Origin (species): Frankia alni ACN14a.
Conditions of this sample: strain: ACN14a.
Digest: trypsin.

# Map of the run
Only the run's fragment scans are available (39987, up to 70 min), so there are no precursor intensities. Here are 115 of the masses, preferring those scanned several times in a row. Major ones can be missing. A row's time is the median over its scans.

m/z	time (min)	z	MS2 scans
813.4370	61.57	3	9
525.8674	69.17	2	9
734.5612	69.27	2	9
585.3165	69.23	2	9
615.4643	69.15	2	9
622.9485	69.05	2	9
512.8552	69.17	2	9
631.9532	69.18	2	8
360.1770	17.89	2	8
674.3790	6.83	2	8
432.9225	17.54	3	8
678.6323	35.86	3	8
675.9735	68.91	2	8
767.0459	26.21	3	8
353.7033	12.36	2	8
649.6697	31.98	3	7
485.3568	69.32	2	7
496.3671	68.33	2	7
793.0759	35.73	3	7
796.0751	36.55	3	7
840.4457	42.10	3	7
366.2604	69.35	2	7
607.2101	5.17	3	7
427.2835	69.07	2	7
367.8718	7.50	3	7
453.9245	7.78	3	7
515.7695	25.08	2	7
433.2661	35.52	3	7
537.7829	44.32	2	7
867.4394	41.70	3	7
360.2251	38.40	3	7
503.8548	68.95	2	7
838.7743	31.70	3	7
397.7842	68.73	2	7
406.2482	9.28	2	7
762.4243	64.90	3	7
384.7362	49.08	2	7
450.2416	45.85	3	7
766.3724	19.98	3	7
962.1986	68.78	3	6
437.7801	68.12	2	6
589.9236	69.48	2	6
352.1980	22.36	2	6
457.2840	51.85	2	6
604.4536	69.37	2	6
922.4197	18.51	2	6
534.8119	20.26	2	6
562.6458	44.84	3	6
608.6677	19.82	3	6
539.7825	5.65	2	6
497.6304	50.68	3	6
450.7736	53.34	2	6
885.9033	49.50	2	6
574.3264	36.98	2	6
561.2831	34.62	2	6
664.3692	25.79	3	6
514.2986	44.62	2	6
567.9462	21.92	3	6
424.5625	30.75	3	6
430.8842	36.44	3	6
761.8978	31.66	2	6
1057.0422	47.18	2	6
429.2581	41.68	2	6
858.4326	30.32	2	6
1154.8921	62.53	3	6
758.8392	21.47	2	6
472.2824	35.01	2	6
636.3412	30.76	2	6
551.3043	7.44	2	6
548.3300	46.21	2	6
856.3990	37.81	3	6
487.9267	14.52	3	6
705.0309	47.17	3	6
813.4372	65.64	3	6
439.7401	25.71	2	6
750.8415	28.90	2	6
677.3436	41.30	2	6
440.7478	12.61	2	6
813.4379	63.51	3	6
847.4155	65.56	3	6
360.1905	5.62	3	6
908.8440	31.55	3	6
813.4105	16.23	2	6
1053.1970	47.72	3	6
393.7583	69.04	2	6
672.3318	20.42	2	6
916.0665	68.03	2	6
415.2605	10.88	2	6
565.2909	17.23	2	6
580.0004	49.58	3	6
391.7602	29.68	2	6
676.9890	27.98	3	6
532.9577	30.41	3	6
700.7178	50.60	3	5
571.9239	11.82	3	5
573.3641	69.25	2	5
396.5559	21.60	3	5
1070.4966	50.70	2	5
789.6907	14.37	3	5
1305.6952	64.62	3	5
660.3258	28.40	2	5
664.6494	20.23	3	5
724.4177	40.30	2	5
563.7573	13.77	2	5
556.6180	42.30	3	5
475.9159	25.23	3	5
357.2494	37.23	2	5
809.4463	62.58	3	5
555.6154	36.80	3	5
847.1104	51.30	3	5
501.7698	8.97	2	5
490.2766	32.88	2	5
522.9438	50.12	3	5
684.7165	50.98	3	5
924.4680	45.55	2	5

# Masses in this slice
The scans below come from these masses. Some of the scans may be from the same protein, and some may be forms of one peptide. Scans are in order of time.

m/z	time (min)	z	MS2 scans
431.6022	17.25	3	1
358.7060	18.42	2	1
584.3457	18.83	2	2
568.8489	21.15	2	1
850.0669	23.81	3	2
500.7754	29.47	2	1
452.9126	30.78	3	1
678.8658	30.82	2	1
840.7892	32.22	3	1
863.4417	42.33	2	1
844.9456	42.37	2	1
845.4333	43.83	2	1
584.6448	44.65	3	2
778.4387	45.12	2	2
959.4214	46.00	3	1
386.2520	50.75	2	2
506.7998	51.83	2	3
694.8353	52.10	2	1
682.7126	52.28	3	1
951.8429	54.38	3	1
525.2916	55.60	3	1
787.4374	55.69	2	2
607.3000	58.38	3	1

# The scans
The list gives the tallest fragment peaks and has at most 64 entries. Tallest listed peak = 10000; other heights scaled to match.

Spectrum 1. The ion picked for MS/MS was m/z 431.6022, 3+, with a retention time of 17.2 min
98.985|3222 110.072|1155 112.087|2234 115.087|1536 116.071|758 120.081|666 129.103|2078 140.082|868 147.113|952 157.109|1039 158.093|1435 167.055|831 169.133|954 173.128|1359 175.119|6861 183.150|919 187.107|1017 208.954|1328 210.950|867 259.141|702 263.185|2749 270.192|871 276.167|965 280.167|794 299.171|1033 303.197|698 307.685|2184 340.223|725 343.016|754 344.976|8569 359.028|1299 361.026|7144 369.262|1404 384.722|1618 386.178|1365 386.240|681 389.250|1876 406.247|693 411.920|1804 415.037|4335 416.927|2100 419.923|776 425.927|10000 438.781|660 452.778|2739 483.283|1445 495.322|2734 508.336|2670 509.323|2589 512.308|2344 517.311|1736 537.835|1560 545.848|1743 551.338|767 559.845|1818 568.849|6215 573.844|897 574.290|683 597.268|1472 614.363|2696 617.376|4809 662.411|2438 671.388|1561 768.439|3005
Peak identities:
112.087  immonium R-NH3
157.109  y1-H2O
158.093  y1-NH3
175.119  y1
259.141  y2-NH3
263.185  b4++
270.192  b2
276.167  y2
299.171  y5-NH3++
303.197  b5-NH3++
307.685  y5++
340.223  b6++
369.262  b3
384.722  y7++
389.250  y3
425.927  parent-NH3+++
452.778  b8++
508.336  b4-NH3
509.323  b9++
512.308  y9++
517.311  y4
559.845  b10++
568.849  y10++
614.363  y5
662.411  b6-NH3
671.388  y6
768.439  y7
Best hit: RLVRPGPQITR, 0.99

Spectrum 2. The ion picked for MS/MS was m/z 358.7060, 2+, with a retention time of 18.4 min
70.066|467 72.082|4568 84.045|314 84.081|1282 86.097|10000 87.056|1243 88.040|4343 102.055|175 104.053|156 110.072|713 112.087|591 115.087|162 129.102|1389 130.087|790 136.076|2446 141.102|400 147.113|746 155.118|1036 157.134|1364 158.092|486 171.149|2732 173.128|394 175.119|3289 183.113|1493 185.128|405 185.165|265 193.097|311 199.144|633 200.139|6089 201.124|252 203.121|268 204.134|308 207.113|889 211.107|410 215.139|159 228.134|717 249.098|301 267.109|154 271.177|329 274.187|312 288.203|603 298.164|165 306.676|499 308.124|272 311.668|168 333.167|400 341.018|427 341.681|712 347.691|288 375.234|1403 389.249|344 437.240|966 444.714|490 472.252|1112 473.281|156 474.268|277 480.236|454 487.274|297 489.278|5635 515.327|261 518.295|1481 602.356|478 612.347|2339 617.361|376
Peak identities: none made
Best hit: unknown

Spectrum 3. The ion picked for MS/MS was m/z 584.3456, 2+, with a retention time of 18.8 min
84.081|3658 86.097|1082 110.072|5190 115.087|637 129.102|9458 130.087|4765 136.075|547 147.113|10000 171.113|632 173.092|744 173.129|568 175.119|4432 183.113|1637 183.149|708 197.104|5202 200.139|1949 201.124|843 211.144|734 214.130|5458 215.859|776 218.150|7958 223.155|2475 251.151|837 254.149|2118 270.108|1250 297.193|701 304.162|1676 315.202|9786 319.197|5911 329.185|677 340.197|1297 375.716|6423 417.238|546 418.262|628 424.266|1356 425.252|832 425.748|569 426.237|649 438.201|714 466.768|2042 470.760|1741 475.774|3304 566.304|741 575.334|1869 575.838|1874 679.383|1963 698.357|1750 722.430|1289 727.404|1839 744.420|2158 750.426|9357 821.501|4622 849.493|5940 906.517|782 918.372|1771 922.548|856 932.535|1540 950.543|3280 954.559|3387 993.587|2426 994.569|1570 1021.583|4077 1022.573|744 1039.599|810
Peak identities:
84.081  immonium K-NH3
86.097  immonium L/I
129.102  y1-H2O
130.087  y1-NH3
147.113  y1
171.113  internal-AV
173.092  internal-TA
183.149  internal-PL-CO
197.104  b2-NH3
200.139  y2-H2O
201.124  y2-NH3
211.144  internal-PL
214.130  b2
218.150  y2
319.197  y3
340.197  b7++
375.716  b8++
418.262  y4
424.266  b4
425.252  b9++
426.237  internal-PSAAV
466.768  b10-H2O++
475.774  b10++
575.334  parent-H2O++
575.838  parent-NH3++
679.383  b7
722.430  a8
727.404  y8-NH3
744.420  y8
750.426  b8
821.501  a9
849.493  b9
922.548  a10
932.535  b10-H2O
950.543  b10
954.559  y10
993.587  a11
1021.583  b11
Best hit: GRPLPSAAVTAK, 0.99

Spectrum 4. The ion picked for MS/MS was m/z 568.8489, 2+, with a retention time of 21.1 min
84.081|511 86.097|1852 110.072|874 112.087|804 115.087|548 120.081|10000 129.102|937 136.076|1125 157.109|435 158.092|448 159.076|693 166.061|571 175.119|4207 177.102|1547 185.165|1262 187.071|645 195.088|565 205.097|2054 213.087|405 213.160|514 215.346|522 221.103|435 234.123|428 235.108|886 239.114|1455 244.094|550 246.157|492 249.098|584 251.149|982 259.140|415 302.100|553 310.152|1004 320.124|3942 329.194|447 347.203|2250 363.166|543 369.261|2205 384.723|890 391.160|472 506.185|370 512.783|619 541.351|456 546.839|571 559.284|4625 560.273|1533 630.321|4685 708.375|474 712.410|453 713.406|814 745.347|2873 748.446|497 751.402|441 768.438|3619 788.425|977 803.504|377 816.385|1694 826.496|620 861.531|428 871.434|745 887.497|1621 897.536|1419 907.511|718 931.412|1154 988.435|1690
Relative to scan 1, this peptide measures about 156.10 Da lighter. Recurring here: that scan's y1, y7 and y7++. Moved by the same mass: that scan's b3 to 213.160 (b2 here).
Peak identities:
86.097  immonium L/I
112.087  immonium R-NH3
157.109  y1-H2O
158.092  y1-NH3
175.119  y1
185.165  a2
213.160  b2
259.140  y2-NH3
369.261  b3
384.723  y7++
748.446  b7
768.438  y7
861.531  b8
907.511  y8-NH3
Best hit: LVRPGPQITR, 0.99
Apparently also in the isolation window: FGDADAPDTAR/2 at m/z 568.25, with b2 205.097, y2 246.157, b3 320.124, y3 347.203, b4 391.160, b5 506.185, y5 559.284, y6 630.321, y7 745.347, y8 816.385, y9 931.412, y10 988.435

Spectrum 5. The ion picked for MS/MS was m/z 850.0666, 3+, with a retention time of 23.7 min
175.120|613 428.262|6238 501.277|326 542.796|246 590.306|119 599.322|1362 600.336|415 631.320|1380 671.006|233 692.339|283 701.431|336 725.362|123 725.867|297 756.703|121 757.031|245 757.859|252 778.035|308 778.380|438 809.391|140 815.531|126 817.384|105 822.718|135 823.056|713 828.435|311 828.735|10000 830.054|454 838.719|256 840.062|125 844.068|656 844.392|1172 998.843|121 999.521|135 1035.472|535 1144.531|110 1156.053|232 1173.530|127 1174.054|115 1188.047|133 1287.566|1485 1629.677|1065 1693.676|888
Peak identities: none made
Best hit: not identified

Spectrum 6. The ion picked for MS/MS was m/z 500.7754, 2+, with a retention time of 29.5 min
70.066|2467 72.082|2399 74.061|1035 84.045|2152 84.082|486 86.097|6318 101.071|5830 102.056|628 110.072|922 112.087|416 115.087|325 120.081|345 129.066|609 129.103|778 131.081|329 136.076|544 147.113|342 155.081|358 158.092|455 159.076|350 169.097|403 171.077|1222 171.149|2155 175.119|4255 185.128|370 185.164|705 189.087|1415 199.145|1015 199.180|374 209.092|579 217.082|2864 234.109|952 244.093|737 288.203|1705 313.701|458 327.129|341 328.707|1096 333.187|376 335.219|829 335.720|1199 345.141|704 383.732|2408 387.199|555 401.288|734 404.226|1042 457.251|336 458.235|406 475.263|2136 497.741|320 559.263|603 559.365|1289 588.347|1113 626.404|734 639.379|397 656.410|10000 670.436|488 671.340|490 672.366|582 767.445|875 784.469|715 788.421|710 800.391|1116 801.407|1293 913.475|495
Peak identities:
70.066  immonium P
74.061  a1
84.045  immonium Q-NH3
86.097  immonium L/I
101.071  immonium Q
112.087  immonium R-NH3
131.081  internal-GT-CO
155.081  internal-PG
158.092  y1-NH3
159.076  internal-GT
175.119  y1
189.087  a2
217.082  b2
244.093  internal-DQ
288.203  y2
327.129  b3-H2O
328.707  y6++
345.141  b3
383.732  y7-H2O++
401.288  y3
639.379  y6-NH3
656.410  y6
767.445  y7-NH3
784.469  y7
Best hit: TDQPGTLLR, 0.99
Apparently also in the isolation window: LRQGTDELLAASAR/3 at m/z 500.94, with y3 333.187, y4 404.226, y5 475.263, y6 588.347, b7 800.391, b8 913.475

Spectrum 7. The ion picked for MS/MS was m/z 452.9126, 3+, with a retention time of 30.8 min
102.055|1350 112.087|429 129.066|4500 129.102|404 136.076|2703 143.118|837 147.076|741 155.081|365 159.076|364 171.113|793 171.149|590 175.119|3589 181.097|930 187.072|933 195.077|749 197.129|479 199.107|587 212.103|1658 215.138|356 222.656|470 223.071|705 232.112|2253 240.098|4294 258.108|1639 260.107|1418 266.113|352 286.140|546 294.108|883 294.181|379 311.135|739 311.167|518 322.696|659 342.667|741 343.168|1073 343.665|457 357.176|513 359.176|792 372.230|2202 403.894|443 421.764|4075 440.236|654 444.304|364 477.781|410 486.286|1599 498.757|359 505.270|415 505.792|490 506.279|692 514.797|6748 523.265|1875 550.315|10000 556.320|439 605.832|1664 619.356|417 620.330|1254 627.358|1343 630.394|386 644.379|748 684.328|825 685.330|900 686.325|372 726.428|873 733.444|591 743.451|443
Peak identities:
102.055  a1
112.087  immonium R-NH3
129.066  internal-AG
143.118  internal-VA-CO
159.076  internal-GE-CO
171.113  internal-VA
175.119  y1
187.072  internal-GE
222.656  y3++
240.098  b2-H2O
258.108  b2
286.140  internal-GEV
311.135  b3-H2O
322.696  y5++
357.176  internal-AGEV
372.230  y6++
421.764  y7++
444.304  y3
486.286  y8++
505.792  y9-H2O++
506.279  y9-NH3++
514.797  y9++
550.315  y10++
556.320  y4-NH3
605.832  y11-NH3++
627.358  y5-NH3
644.379  y5
726.428  y6-NH3
743.451  y6
Best hit: EQAGEVVAELRR, 0.99

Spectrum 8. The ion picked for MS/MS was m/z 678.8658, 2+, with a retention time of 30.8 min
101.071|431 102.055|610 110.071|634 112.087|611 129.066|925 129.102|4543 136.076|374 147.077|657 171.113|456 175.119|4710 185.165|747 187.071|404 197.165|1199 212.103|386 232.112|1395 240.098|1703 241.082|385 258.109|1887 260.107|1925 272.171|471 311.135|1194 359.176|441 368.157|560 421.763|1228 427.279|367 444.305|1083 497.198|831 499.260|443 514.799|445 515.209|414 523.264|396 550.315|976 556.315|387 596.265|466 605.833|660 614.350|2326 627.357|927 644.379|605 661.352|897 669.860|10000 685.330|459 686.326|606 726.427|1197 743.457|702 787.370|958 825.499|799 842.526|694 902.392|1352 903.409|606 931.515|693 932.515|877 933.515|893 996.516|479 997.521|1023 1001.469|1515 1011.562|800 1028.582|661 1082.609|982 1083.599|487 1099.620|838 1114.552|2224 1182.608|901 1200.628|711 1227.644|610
The same neutral mass as scan 7, at another charge and at about the same time. The peaks in common include that scan's b2, y1, y3, y5, y6, y7++, y9++ and y10++.
Peak identities:
101.071  immonium Q
102.055  a1
112.087  immonium R-NH3
129.066  internal-AG
171.113  internal-VA
175.119  y1
187.071  internal-GE
240.098  b2-H2O
241.082  b2-NH3
258.109  b2
311.135  b3-H2O
368.157  b4-H2O
421.763  y7++
427.279  y3-NH3
444.305  y3
497.198  b5-H2O
514.799  y9++
515.209  b5
550.315  y10++
556.315  y4-NH3
596.265  b6-H2O
605.833  y11-NH3++
614.350  y11++
627.357  y5-NH3
644.379  y5
669.860  parent-H2O++
726.427  y6-NH3
743.457  y6
825.499  y7-NH3
842.526  y7
1011.562  y9-NH3
1028.582  y9
1082.609  y10-NH3
1099.620  y10
1182.608  b11
Best hit: EQAGEVVAELRR, 0.99
Apparently also in the isolation window: KIIVDTYGGYAR/2 at m/z 678.37, with y5 523.264, y6 686.326, y7 787.370, y9 1001.469, y10 1114.552, y11 1227.644

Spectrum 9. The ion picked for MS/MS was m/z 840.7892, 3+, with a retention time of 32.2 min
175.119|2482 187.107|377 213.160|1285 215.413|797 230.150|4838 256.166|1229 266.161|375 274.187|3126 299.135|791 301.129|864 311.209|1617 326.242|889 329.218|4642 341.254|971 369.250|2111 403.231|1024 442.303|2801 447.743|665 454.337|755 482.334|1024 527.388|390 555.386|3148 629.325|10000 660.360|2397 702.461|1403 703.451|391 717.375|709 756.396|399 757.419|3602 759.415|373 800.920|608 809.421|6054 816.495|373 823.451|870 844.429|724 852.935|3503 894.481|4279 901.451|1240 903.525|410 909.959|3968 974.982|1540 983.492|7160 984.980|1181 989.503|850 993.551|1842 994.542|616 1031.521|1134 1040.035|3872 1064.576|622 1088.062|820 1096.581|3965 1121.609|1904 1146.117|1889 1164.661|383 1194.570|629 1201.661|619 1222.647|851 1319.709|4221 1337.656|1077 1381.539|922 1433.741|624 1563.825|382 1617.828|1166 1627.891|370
Peak identities:
175.119  y1
213.160  internal-VL
230.150  b2
266.161  internal-HK
274.187  y2
299.135  internal-NSP
311.209  b3-H2O
326.242  internal-VLL
329.218  b3
341.254  internal-KVL
403.231  y3
442.303  b4
447.743  y7++
454.337  internal-KVLL
527.388  a5
555.386  b5
629.325  y5
660.360  y12++
702.461  b6
717.375  y13++
757.419  y6
809.421  y15++
816.495  b7
844.429  y16-NH3++
852.935  y16++
894.481  y7
901.451  y17-NH3++
903.525  b8
909.959  y17++
974.982  y18-NH3++
983.492  y18++
993.551  y8
1031.521  y19-NH3++
1040.035  y19++
1064.576  y9
1088.062  y20-NH3++
1096.581  y20++
1121.609  y10
1146.117  y21++
1201.661  b11
1222.647  y11
1319.709  y12
1433.741  y13
1617.828  y15
Best hit: TKVLLFNSPSNPTGAVHKPEEVR, 0.99

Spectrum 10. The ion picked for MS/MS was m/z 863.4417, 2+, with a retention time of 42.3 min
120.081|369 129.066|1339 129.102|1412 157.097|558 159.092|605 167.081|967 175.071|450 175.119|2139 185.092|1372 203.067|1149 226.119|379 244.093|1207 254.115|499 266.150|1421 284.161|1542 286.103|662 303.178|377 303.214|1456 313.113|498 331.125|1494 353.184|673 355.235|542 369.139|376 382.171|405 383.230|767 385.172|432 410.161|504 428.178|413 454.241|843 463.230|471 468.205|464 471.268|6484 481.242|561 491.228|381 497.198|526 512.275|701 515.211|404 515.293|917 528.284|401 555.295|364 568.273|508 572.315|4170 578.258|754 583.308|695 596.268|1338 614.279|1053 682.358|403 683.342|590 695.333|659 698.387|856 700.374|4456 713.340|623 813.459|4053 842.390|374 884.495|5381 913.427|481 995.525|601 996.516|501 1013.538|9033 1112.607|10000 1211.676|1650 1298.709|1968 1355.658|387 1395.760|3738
Peak identities:
129.066  b2
157.097  internal-SP-CO
167.081  internal-SP-H2O
175.071  internal-DS-CO
175.119  y1
185.092  internal-SP
203.067  internal-DS
244.093  b3
266.150  internal-PSV-H2O
284.161  internal-PSV
303.178  y2
313.113  b4-H2O
331.125  b4
383.230  internal-PSVV
428.178  b5
454.241  y4-NH3
471.268  y4
497.198  b6-H2O
512.275  internal-PSVVE
515.211  b6
572.315  y5
583.308  internal-PSVVEA
596.268  b7-H2O
614.279  b7
682.358  y6-H2O
683.342  y6-NH3
695.333  b8-H2O
698.387  y13++
700.374  y6
713.340  b8
813.459  y7
842.390  b9
884.495  y8
913.427  b10
995.525  y9-H2O
996.516  y9-NH3
1013.538  y9
1112.607  y10
1211.676  y11
1298.709  y12
1395.760  y13
Best hit: GADSPSVVEALQTPAQR, 0.99

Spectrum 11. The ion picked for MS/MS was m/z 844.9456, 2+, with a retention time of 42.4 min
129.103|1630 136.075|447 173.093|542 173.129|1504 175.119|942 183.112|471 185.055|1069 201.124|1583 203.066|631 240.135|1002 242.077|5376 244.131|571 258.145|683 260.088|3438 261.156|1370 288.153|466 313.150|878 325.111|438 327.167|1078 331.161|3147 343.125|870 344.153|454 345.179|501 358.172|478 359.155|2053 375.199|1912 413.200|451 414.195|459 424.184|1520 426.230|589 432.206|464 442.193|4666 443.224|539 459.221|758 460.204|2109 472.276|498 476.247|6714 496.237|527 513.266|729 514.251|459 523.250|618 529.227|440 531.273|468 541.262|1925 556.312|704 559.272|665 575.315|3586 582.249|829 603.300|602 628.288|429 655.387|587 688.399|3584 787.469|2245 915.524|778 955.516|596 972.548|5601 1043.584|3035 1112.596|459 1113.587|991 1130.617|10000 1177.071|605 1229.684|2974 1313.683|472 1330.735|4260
Peak identities:
129.103  y1-H2O
173.129  internal-VT-CO
183.112  internal-VT-H2O
185.055  b2-H2O
201.124  internal-VT
203.066  b2
240.135  internal-GVT-H2O
242.077  b3-H2O
244.131  y3-NH3
258.145  internal-GVT
260.088  b3
261.156  y3
288.153  internal-TVS
331.161  a4
345.179  internal-SGVT
358.172  y4-NH3
359.155  b4
375.199  y4
432.206  a5
442.193  b5-H2O
459.221  y5-NH3
460.204  b5
476.247  y5
531.273  a6
541.262  b6-H2O
559.272  b6
575.315  y6
628.288  b7-H2O
688.399  y7
787.469  y8
915.524  y9
955.516  y10-NH3
972.548  y10
1043.584  y11
1112.596  y12-H2O
1113.587  y12-NH3
1130.617  y12
1229.684  y13
1330.735  y14
Best hit: DSGVTVSAGQVLVTNGGK, 0.99

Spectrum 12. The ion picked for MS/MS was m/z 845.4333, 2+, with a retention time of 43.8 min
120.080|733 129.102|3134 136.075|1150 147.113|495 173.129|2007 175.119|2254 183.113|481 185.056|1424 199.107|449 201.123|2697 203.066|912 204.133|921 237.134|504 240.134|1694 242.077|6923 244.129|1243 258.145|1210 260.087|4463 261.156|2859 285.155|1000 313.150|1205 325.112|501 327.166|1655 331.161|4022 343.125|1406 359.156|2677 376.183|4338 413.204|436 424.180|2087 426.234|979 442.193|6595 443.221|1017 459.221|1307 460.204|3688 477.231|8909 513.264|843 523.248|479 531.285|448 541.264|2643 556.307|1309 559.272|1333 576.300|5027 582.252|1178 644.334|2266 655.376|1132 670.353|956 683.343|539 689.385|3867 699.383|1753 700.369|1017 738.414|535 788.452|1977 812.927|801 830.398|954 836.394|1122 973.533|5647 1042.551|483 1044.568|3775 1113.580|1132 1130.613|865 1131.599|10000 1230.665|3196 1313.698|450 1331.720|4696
Against scan 11, the neutral mass is about 0.98 Da heavier. The peaks in common include scan 11's b2, b3, b4, b5, b6 and y3. Shifted by that mass: that scan's y4 to 376.183, y5 to 477.231, y6 to 576.300, y7 to 689.385, y8 to 788.452.
Peak identities:
129.102  y1-H2O
147.113  y1
173.129  internal-VT-CO
183.113  internal-VT-H2O
185.056  b2-H2O
201.123  internal-VT
203.066  b2
204.133  y2
240.134  internal-GVT-H2O
242.077  b3-H2O
244.129  y3-NH3
258.145  internal-GVT
260.087  b3
261.156  y3
285.155  internal-GQV
331.161  a4
359.156  b4
376.183  y4
442.193  b5-H2O
459.221  y5-H2O
460.204  b5
477.231  y5
541.264  b6-H2O
559.272  b6
576.300  y6
689.385  y7
788.452  y8
973.533  y10
1044.568  y11
1113.580  y12-H2O
1131.599  y12
1230.665  y13
1313.698  y14-H2O
1331.720  y14
Best hit: DSGVTVSAGQVLVTN(deam)GGK, 0.99

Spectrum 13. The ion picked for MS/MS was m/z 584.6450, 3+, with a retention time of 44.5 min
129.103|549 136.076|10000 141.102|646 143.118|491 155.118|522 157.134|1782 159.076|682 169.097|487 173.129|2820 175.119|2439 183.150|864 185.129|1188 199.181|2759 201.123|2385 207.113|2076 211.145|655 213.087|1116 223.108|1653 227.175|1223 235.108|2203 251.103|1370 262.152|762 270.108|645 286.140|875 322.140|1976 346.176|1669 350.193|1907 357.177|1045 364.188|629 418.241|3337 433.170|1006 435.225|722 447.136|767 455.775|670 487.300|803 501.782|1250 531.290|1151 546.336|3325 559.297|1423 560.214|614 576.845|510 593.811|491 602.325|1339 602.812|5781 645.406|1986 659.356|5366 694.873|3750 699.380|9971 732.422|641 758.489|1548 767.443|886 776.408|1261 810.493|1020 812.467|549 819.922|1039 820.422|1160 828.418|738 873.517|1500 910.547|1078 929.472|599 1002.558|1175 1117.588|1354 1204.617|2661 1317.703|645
Peak identities:
136.076  immonium Y
157.134  internal-AL-CO
173.129  a2
175.119  y1
185.129  internal-AL
201.123  b2
207.113  internal-YA-CO
223.108  internal-SY-CO
235.108  internal-YA
251.103  internal-SY
262.152  y2
322.140  internal-SYA
346.176  b3-H2O
364.188  b3
418.241  y4
435.225  b4
447.136  internal-SDED
501.782  y9++
546.336  y5
559.297  y10++
593.811  y11-H2O++
602.812  y11++
645.406  y6
659.356  y12++
694.873  y13++
758.489  y7
776.408  y14++
819.922  y15++
820.422  y15++ M+1
873.517  y8
1002.558  y9
1117.588  y10
1204.617  y11
1317.703  y12
Best hit: LSYALSDEDLVKGVSR, 0.99

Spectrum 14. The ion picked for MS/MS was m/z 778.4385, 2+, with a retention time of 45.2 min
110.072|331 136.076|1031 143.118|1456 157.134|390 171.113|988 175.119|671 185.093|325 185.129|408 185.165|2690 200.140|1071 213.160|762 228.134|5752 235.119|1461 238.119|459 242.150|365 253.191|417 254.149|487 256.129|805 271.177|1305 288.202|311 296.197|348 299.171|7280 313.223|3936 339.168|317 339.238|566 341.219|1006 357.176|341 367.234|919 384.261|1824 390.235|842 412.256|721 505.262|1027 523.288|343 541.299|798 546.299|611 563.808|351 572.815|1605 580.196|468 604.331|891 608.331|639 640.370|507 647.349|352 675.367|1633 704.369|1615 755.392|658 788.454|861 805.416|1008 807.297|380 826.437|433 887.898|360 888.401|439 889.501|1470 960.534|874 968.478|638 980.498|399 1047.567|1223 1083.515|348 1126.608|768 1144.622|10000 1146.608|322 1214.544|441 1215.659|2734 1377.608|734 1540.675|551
Peak identities:
143.118  a2
157.134  internal-IA-CO
171.113  b2
185.093  internal-PS
185.129  internal-IA
200.140  a3
228.134  b3
238.119  internal-APS-H2O
242.150  internal-GIA
256.129  internal-APS
299.171  internal-GGIA
313.223  a4
341.219  b4
357.176  internal-PSAT
384.261  a5
390.235  y4
412.256  b5
505.262  y5
541.299  internal-PSATLA
563.808  y12-H2O++
572.815  y12++
604.331  y6
608.331  y13++
675.367  y7
788.454  y8
889.501  y9
960.534  y10
1047.567  y11
1126.608  y12-H2O
1144.622  y12
1215.659  y13
Best hit: IGGIAPSATLAVDATAK, 0.99

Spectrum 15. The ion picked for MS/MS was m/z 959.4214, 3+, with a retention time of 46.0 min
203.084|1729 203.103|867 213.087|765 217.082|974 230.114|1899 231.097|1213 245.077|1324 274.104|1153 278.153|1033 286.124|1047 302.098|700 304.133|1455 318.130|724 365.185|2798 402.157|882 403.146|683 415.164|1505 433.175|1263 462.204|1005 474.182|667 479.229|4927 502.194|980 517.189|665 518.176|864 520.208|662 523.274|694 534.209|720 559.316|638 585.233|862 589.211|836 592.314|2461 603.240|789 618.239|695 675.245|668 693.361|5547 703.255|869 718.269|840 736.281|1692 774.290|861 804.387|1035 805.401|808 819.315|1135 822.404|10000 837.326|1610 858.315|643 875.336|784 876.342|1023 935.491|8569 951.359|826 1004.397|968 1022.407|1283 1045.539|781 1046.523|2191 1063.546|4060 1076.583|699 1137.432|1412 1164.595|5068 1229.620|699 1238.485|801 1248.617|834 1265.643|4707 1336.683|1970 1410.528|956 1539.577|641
Peak identities: none made
Best hit: unidentified
Several fragments fit a peptide of similar m/z: MATESTDTGGADTGDEATTQIETLNSMK/3 at m/z 959.09, with b2 203.084, y2 278.153, b3 304.133, y3 365.185, b4 433.175, y4 479.229, b5 520.208, y5 592.314, y6 693.361, b7 736.281, y7 822.404, b8 837.326, y8 935.491, b11 1022.407, y9 1063.546, b12 1137.432, y10 1164.595, b13 1238.485, y11 1265.643, y12 1336.683, b15 1410.528, b16 1539.577

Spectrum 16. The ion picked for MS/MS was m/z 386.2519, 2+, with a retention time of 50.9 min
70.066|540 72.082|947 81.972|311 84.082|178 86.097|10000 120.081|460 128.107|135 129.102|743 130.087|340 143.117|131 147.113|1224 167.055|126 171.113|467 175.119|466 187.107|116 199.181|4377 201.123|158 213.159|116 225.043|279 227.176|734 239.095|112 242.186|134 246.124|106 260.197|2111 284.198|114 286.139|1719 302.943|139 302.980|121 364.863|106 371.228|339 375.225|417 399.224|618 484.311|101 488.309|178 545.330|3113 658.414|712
Peak identities:
84.082  immonium K-NH3
86.097  immonium L/I
129.102  y1-H2O
130.087  y1-NH3
143.117  internal-LG-CO
147.113  y1
171.113  internal-LG
199.181  a2
227.176  b2
242.186  y2-H2O
260.197  y2
284.198  b3
286.139  internal-GLD
375.225  y3
399.224  internal-LGLD
488.309  y4
545.330  y5
658.414  y6
Best hit: LLGLDLK, 0.99

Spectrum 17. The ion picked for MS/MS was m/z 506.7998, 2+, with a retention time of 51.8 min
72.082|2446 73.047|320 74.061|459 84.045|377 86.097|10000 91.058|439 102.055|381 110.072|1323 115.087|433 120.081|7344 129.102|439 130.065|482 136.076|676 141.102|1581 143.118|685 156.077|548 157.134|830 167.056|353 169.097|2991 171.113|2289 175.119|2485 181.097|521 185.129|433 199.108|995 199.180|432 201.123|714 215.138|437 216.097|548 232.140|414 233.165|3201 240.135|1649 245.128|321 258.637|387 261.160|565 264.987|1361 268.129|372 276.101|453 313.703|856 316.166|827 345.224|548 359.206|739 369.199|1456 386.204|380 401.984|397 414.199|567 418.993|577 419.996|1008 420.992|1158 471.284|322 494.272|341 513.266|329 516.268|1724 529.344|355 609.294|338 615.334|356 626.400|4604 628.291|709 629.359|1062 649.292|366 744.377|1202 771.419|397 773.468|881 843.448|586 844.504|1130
Peak identities:
86.097  immonium L/I
120.081  immonium F
141.102  a2
143.118  internal-LG-CO
157.134  internal-LA-CO
169.097  b2
171.113  internal-LG
175.119  y1
185.129  internal-LA
232.140  y2
240.135  b3
245.128  internal-FP
313.703  y6++
316.166  internal-PAF
345.224  y3
471.284  y9++
529.344  y5
626.400  y6
773.468  y7
844.504  y8
Best hit: APAFPLALGR, 0.99
Apparently also in the isolation window: LFPTSGAVDLFGHR/3 at m/z 506.27, with b2 261.160, y3 369.199, y4 516.268, y6 744.377, y7 843.448

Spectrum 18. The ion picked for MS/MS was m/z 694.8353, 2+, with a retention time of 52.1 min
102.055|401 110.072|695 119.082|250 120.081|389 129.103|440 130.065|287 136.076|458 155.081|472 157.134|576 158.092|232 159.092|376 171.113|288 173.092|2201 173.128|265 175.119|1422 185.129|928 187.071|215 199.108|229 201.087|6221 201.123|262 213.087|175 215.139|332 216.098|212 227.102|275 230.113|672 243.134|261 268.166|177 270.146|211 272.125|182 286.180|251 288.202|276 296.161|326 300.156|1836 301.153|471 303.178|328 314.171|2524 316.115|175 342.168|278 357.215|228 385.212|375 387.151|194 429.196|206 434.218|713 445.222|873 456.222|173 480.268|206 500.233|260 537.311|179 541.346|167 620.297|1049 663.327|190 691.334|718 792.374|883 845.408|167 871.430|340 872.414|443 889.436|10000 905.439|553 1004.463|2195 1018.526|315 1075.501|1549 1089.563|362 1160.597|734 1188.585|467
Peak identities:
102.055  immonium E
157.134  internal-LA-CO
158.092  y1-NH3
159.092  immonium W
171.113  internal-PT-CO
173.092  a2
175.119  y1
185.129  internal-LA
187.071  internal-AD
199.108  internal-PT
201.087  b2
213.087  internal-DP
215.139  internal-EL-CO
243.134  internal-EL
270.146  internal-PTA
286.180  a3
296.161  b3-H2O
300.156  internal-LAD
303.178  y2
314.171  b3
357.215  a4
385.212  b4
429.196  internal-ELAD
434.218  y3
445.222  y7++
456.222  internal-PTAW
500.233  b5
620.297  y4
691.334  y5
871.430  y7-H2O
872.414  y7-NH3
889.436  y7
1004.463  y8
1075.501  y9
1188.585  y10
Best hit: AELADPTAWMQR, 0.99
Apparently also in the isolation window: TQAALLEVMEER/2 at m/z 695.36, with b2 230.113, b3 301.153, y7 905.439, y8 1018.526, y9 1089.563, y10 1160.597

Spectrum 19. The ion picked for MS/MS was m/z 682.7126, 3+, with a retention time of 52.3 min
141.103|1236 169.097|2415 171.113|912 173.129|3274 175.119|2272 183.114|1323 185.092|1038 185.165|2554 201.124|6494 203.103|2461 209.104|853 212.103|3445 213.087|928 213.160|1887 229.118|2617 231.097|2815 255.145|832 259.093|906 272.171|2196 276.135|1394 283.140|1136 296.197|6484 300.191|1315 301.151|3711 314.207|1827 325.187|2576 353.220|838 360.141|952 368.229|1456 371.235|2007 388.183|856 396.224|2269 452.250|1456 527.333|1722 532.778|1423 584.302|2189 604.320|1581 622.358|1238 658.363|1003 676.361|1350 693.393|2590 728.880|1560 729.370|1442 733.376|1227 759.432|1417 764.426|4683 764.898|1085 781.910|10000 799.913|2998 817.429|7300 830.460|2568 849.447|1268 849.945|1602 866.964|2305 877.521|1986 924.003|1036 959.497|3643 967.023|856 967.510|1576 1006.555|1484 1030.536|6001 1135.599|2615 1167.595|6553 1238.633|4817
Peak identities:
141.103  internal-AP-CO
169.097  internal-AP
171.113  internal-VA
173.129  a2
175.119  y1
183.114  b2-H2O
185.165  internal-LV-CO
201.124  b2
209.104  internal-AH
212.103  internal-PN
213.160  internal-LV
255.145  y2-NH3
272.171  y2
283.140  internal-APN
296.197  b3-H2O
300.191  internal-SLV
314.207  b3
325.187  internal-PNI
353.220  internal-GVVP
396.224  internal-APNI
527.333  y5
584.302  y11++
604.320  internal-PNIAHA
658.363  y6
676.361  y13++
733.376  y14++
781.910  y15++
817.429  y16++
830.460  y8
866.964  y17++
959.497  y9
967.023  y19++
1030.536  y10
1167.595  y11
1238.633  y12
Best hit: LSLVAPNIAHAEATMGVVPR, 0.99

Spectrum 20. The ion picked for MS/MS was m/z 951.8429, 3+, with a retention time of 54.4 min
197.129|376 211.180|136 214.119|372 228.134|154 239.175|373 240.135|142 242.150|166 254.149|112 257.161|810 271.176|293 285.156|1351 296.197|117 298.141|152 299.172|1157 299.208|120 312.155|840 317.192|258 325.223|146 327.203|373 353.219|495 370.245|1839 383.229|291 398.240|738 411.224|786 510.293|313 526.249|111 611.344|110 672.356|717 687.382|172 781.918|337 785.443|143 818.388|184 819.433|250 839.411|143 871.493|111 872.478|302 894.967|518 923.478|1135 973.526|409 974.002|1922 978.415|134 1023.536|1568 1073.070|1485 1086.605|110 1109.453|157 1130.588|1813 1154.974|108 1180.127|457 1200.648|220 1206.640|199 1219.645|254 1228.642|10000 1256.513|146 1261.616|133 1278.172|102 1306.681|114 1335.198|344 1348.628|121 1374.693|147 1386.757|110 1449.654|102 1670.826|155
Peak identities:
197.129  internal-VP
214.119  internal-GGV
242.150  b3
254.149  internal-GVP
271.176  a4
285.156  internal-AGGV
296.197  internal-VPV
298.141  internal-PEA
299.172  b4
312.155  internal-PVD
317.192  y3
353.219  internal-GVPV
370.245  a5
398.240  b5
411.224  internal-VPVD
510.293  internal-PVDVV
611.344  internal-PVDVVT
687.382  y6
781.918  y14++
894.967  y16++
923.478  y17++
974.002  y18++
1023.536  y19++
1073.070  y20++
1130.588  y21++
1180.127  y22++
1219.645  y23-H2O++
1228.642  y23++
1278.172  y24++
1306.681  y25++
1335.198  y26++
Best hit: LAGGVPVDVVTGPEAGYRVTVEQLEAAR, 0.99

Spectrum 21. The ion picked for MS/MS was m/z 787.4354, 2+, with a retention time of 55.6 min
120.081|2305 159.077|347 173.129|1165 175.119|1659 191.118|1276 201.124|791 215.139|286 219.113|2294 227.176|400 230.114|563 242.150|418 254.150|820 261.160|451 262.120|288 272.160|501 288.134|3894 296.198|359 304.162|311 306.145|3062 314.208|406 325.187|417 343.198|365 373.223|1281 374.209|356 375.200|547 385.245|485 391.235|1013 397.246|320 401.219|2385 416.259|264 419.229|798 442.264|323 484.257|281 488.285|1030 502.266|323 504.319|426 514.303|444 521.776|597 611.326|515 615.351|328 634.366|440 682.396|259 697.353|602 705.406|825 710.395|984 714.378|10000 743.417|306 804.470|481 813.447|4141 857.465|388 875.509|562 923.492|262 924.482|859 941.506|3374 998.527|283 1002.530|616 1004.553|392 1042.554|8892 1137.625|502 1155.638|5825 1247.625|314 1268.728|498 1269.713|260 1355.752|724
Peak identities:
120.081  immonium F
159.077  internal-AS
173.129  internal-SI-CO
175.119  y1
191.118  a2
201.124  internal-SI
215.139  internal-LT
219.113  b2
227.176  internal-IL
230.114  internal-TQ
254.150  internal-ASI-H2O
272.160  internal-ASI
288.134  b3-H2O
296.198  internal-SIL-H2O
304.162  y2
306.145  b3
314.208  internal-SIL
325.187  internal-QVP
343.198  internal-LTQ
375.200  y3
385.245  internal-ASIL
391.235  a4
401.219  b4-H2O
419.229  b4
442.264  internal-LTQV
488.285  y4
514.303  b5-H2O
521.776  y9++
615.351  b6-H2O
697.353  y6-NH3
714.378  y6
813.447  y7
923.492  y8-H2O
924.482  y8-NH3
941.506  y8
1042.554  y9
1137.625  y10-H2O
1155.638  y10
1268.728  y11
1355.752  y12
Best hit: FASILTQVPELAER, 0.99

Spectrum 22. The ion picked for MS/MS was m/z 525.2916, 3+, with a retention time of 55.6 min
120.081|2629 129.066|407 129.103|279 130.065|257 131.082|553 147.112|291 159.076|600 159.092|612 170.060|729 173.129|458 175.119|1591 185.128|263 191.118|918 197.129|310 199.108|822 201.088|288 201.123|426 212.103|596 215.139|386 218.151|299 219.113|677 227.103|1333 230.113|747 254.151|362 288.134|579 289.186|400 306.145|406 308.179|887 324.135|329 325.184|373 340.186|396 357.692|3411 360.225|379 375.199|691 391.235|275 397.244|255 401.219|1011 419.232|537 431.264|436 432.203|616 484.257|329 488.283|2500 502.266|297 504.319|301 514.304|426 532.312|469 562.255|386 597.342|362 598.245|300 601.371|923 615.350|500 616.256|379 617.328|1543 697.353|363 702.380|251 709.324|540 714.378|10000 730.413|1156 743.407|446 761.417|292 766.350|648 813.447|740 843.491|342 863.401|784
Same neutral mass as scan 21, in a different charge state and at about the same time. The peaks in common include scan 21's b2, b3, b4, y1, y3, y4, y6 and y7.
Peak identities:
120.081  immonium F
131.082  internal-AS-CO
159.076  internal-AS
173.129  internal-SI-CO
175.119  y1
185.128  internal-LA
191.118  a2
197.129  internal-VP
199.108  internal-PE-CO
201.088  internal-AE
201.123  internal-SI
212.103  internal-TQ-H2O
215.139  internal-LT
219.113  b2
227.103  internal-PE
230.113  internal-TQ
288.134  b3-H2O
306.145  b3
325.184  internal-QVP
340.186  internal-PEL
357.692  y6++
375.199  y3
391.235  a4
401.219  b4-H2O
419.232  b4
488.283  y4
504.319  a5
514.304  b5-H2O
532.312  b5
615.350  b6-H2O
617.328  y5
697.353  y6-NH3
714.378  y6
743.407  b7-H2O
761.417  b7
813.447  y7
Best hit: FASILTQVPELAER, 0.99

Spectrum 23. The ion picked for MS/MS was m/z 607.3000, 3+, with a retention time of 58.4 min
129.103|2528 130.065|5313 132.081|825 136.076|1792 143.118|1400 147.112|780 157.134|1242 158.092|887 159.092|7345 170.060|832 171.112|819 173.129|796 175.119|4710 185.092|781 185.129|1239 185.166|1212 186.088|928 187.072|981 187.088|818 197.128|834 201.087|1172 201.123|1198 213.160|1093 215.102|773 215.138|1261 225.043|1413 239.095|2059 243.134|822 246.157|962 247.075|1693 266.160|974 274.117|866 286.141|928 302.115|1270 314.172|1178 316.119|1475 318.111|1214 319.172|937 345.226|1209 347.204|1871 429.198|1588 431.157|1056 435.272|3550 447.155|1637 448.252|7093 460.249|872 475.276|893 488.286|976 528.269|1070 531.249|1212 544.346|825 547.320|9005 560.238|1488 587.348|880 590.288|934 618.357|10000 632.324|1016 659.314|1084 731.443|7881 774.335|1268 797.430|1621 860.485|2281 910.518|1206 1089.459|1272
Peak identities:
143.118  internal-AV-CO
157.134  internal-LA-CO
158.092  y1-NH3
159.092  immonium W
171.112  internal-AV
173.129  internal-VT-CO
175.119  y1
185.129  internal-LA
185.166  internal-LV-CO
187.072  internal-DA
201.087  internal-AE
201.123  internal-VT
213.160  internal-LV
215.102  internal-VD
215.138  internal-EL-CO
243.134  internal-EL
246.157  y2
247.075  b2
274.117  internal-DW-CO
302.115  internal-DW
314.172  internal-AEL
318.111  b3
347.204  y3
429.198  internal-DAEL
431.157  internal-DWE
447.155  b4
448.252  y4
547.320  y5
560.238  b5
618.357  y6
659.314  b6
731.443  y7
774.335  b7
860.485  y8
1089.459  b9
Best hit: MDAELVDWELAVTTAR, 0.99

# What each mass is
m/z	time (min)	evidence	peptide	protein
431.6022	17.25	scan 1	RLVRPGPQITR	Coenzyme F420 biosynthesis-associated protein (Q0RBH7)
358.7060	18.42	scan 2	unlabelled	-
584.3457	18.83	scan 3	GRPLPSAAVTAK	Type I-E CRISPR-associated protein Cas5/CasD (Q0RTG7)
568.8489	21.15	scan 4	LVRPGPQITR	Coenzyme F420 biosynthesis-associated protein (Q0RBH7)
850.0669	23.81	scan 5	unlabelled	-
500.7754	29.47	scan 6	TDQPGTLLR	Type I-E CRISPR-associated protein Cas5/CasD (Q0RTG7)
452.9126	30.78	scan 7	EQAGEVVAELRR	Coenzyme F420 biosynthesis-associated protein (Q0RBH7)
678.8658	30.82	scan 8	EQAGEVVAELRR	Coenzyme F420 biosynthesis-associated protein (Q0RBH7)
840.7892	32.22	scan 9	TKVLLFNSPSNPTGAVHKPEEVR	aspC
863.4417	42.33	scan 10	GADSPSVVEALQTPAQR	Coenzyme F420 biosynthesis-associated protein (Q0RBH7)
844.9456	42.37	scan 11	DSGVTVSAGQVLVTNGGK	aspC
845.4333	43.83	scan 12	DSGVTVSAGQVLVTN(deam)GGK	aspC
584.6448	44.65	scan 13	LSYALSDEDLVKGVSR	aspC
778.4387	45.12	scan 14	IGGIAPSATLAVDATAK	aspC
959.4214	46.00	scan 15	unlabelled	-
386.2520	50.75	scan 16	LLGLDLK	Coenzyme F420 biosynthesis-associated protein (Q0RBH7)
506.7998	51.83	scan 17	APAFPLALGR	Type I-E CRISPR-associated protein Cas5/CasD (Q0RTG7)
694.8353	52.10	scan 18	AELADPTAWMQR	Coenzyme F420 biosynthesis-associated protein (Q0RBH7)
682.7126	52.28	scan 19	LSLVAPNIAHAEATMGVVPR	Coenzyme F420 biosynthesis-associated protein (Q0RBH7)
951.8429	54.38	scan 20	LAGGVPVDVVTGPEAGYRVTVEQLEAAR	aspC
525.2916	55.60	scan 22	FASILTQVPELAER	aspC
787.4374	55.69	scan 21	FASILTQVPELAER	aspC
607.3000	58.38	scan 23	MDAELVDWELAVTTAR	Coenzyme F420 biosynthesis-associated protein (Q0RBH7)

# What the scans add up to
- Scans 1, 4, 7, 8, 10, 16, 18, 19 and 23: 8 peptides of Coenzyme F420 biosynthesis-associated protein (FRAAL6586, Q0RBH7). These scans cover residues 1-39, 151-170, 234-250, 306-312 and 349-360 of its 370 residues.
- Scans 3, 6 and 17: 3 peptides of Type I-E CRISPR-associated protein Cas5/CasD (FRAAL0456, Q0RTG7). These scans cover residues 68-76, 86-97 and 142-151 of its 275 residues.
- Scans 9, 11, 12, 13, 14, 20, 21 and 22: 6 peptides of Aminotransferase (aspC, Q0RRT8). These scans cover residues 8-24, 85-102, 135-162, 166-188, 217-230 and 375-390 of its 399 residues.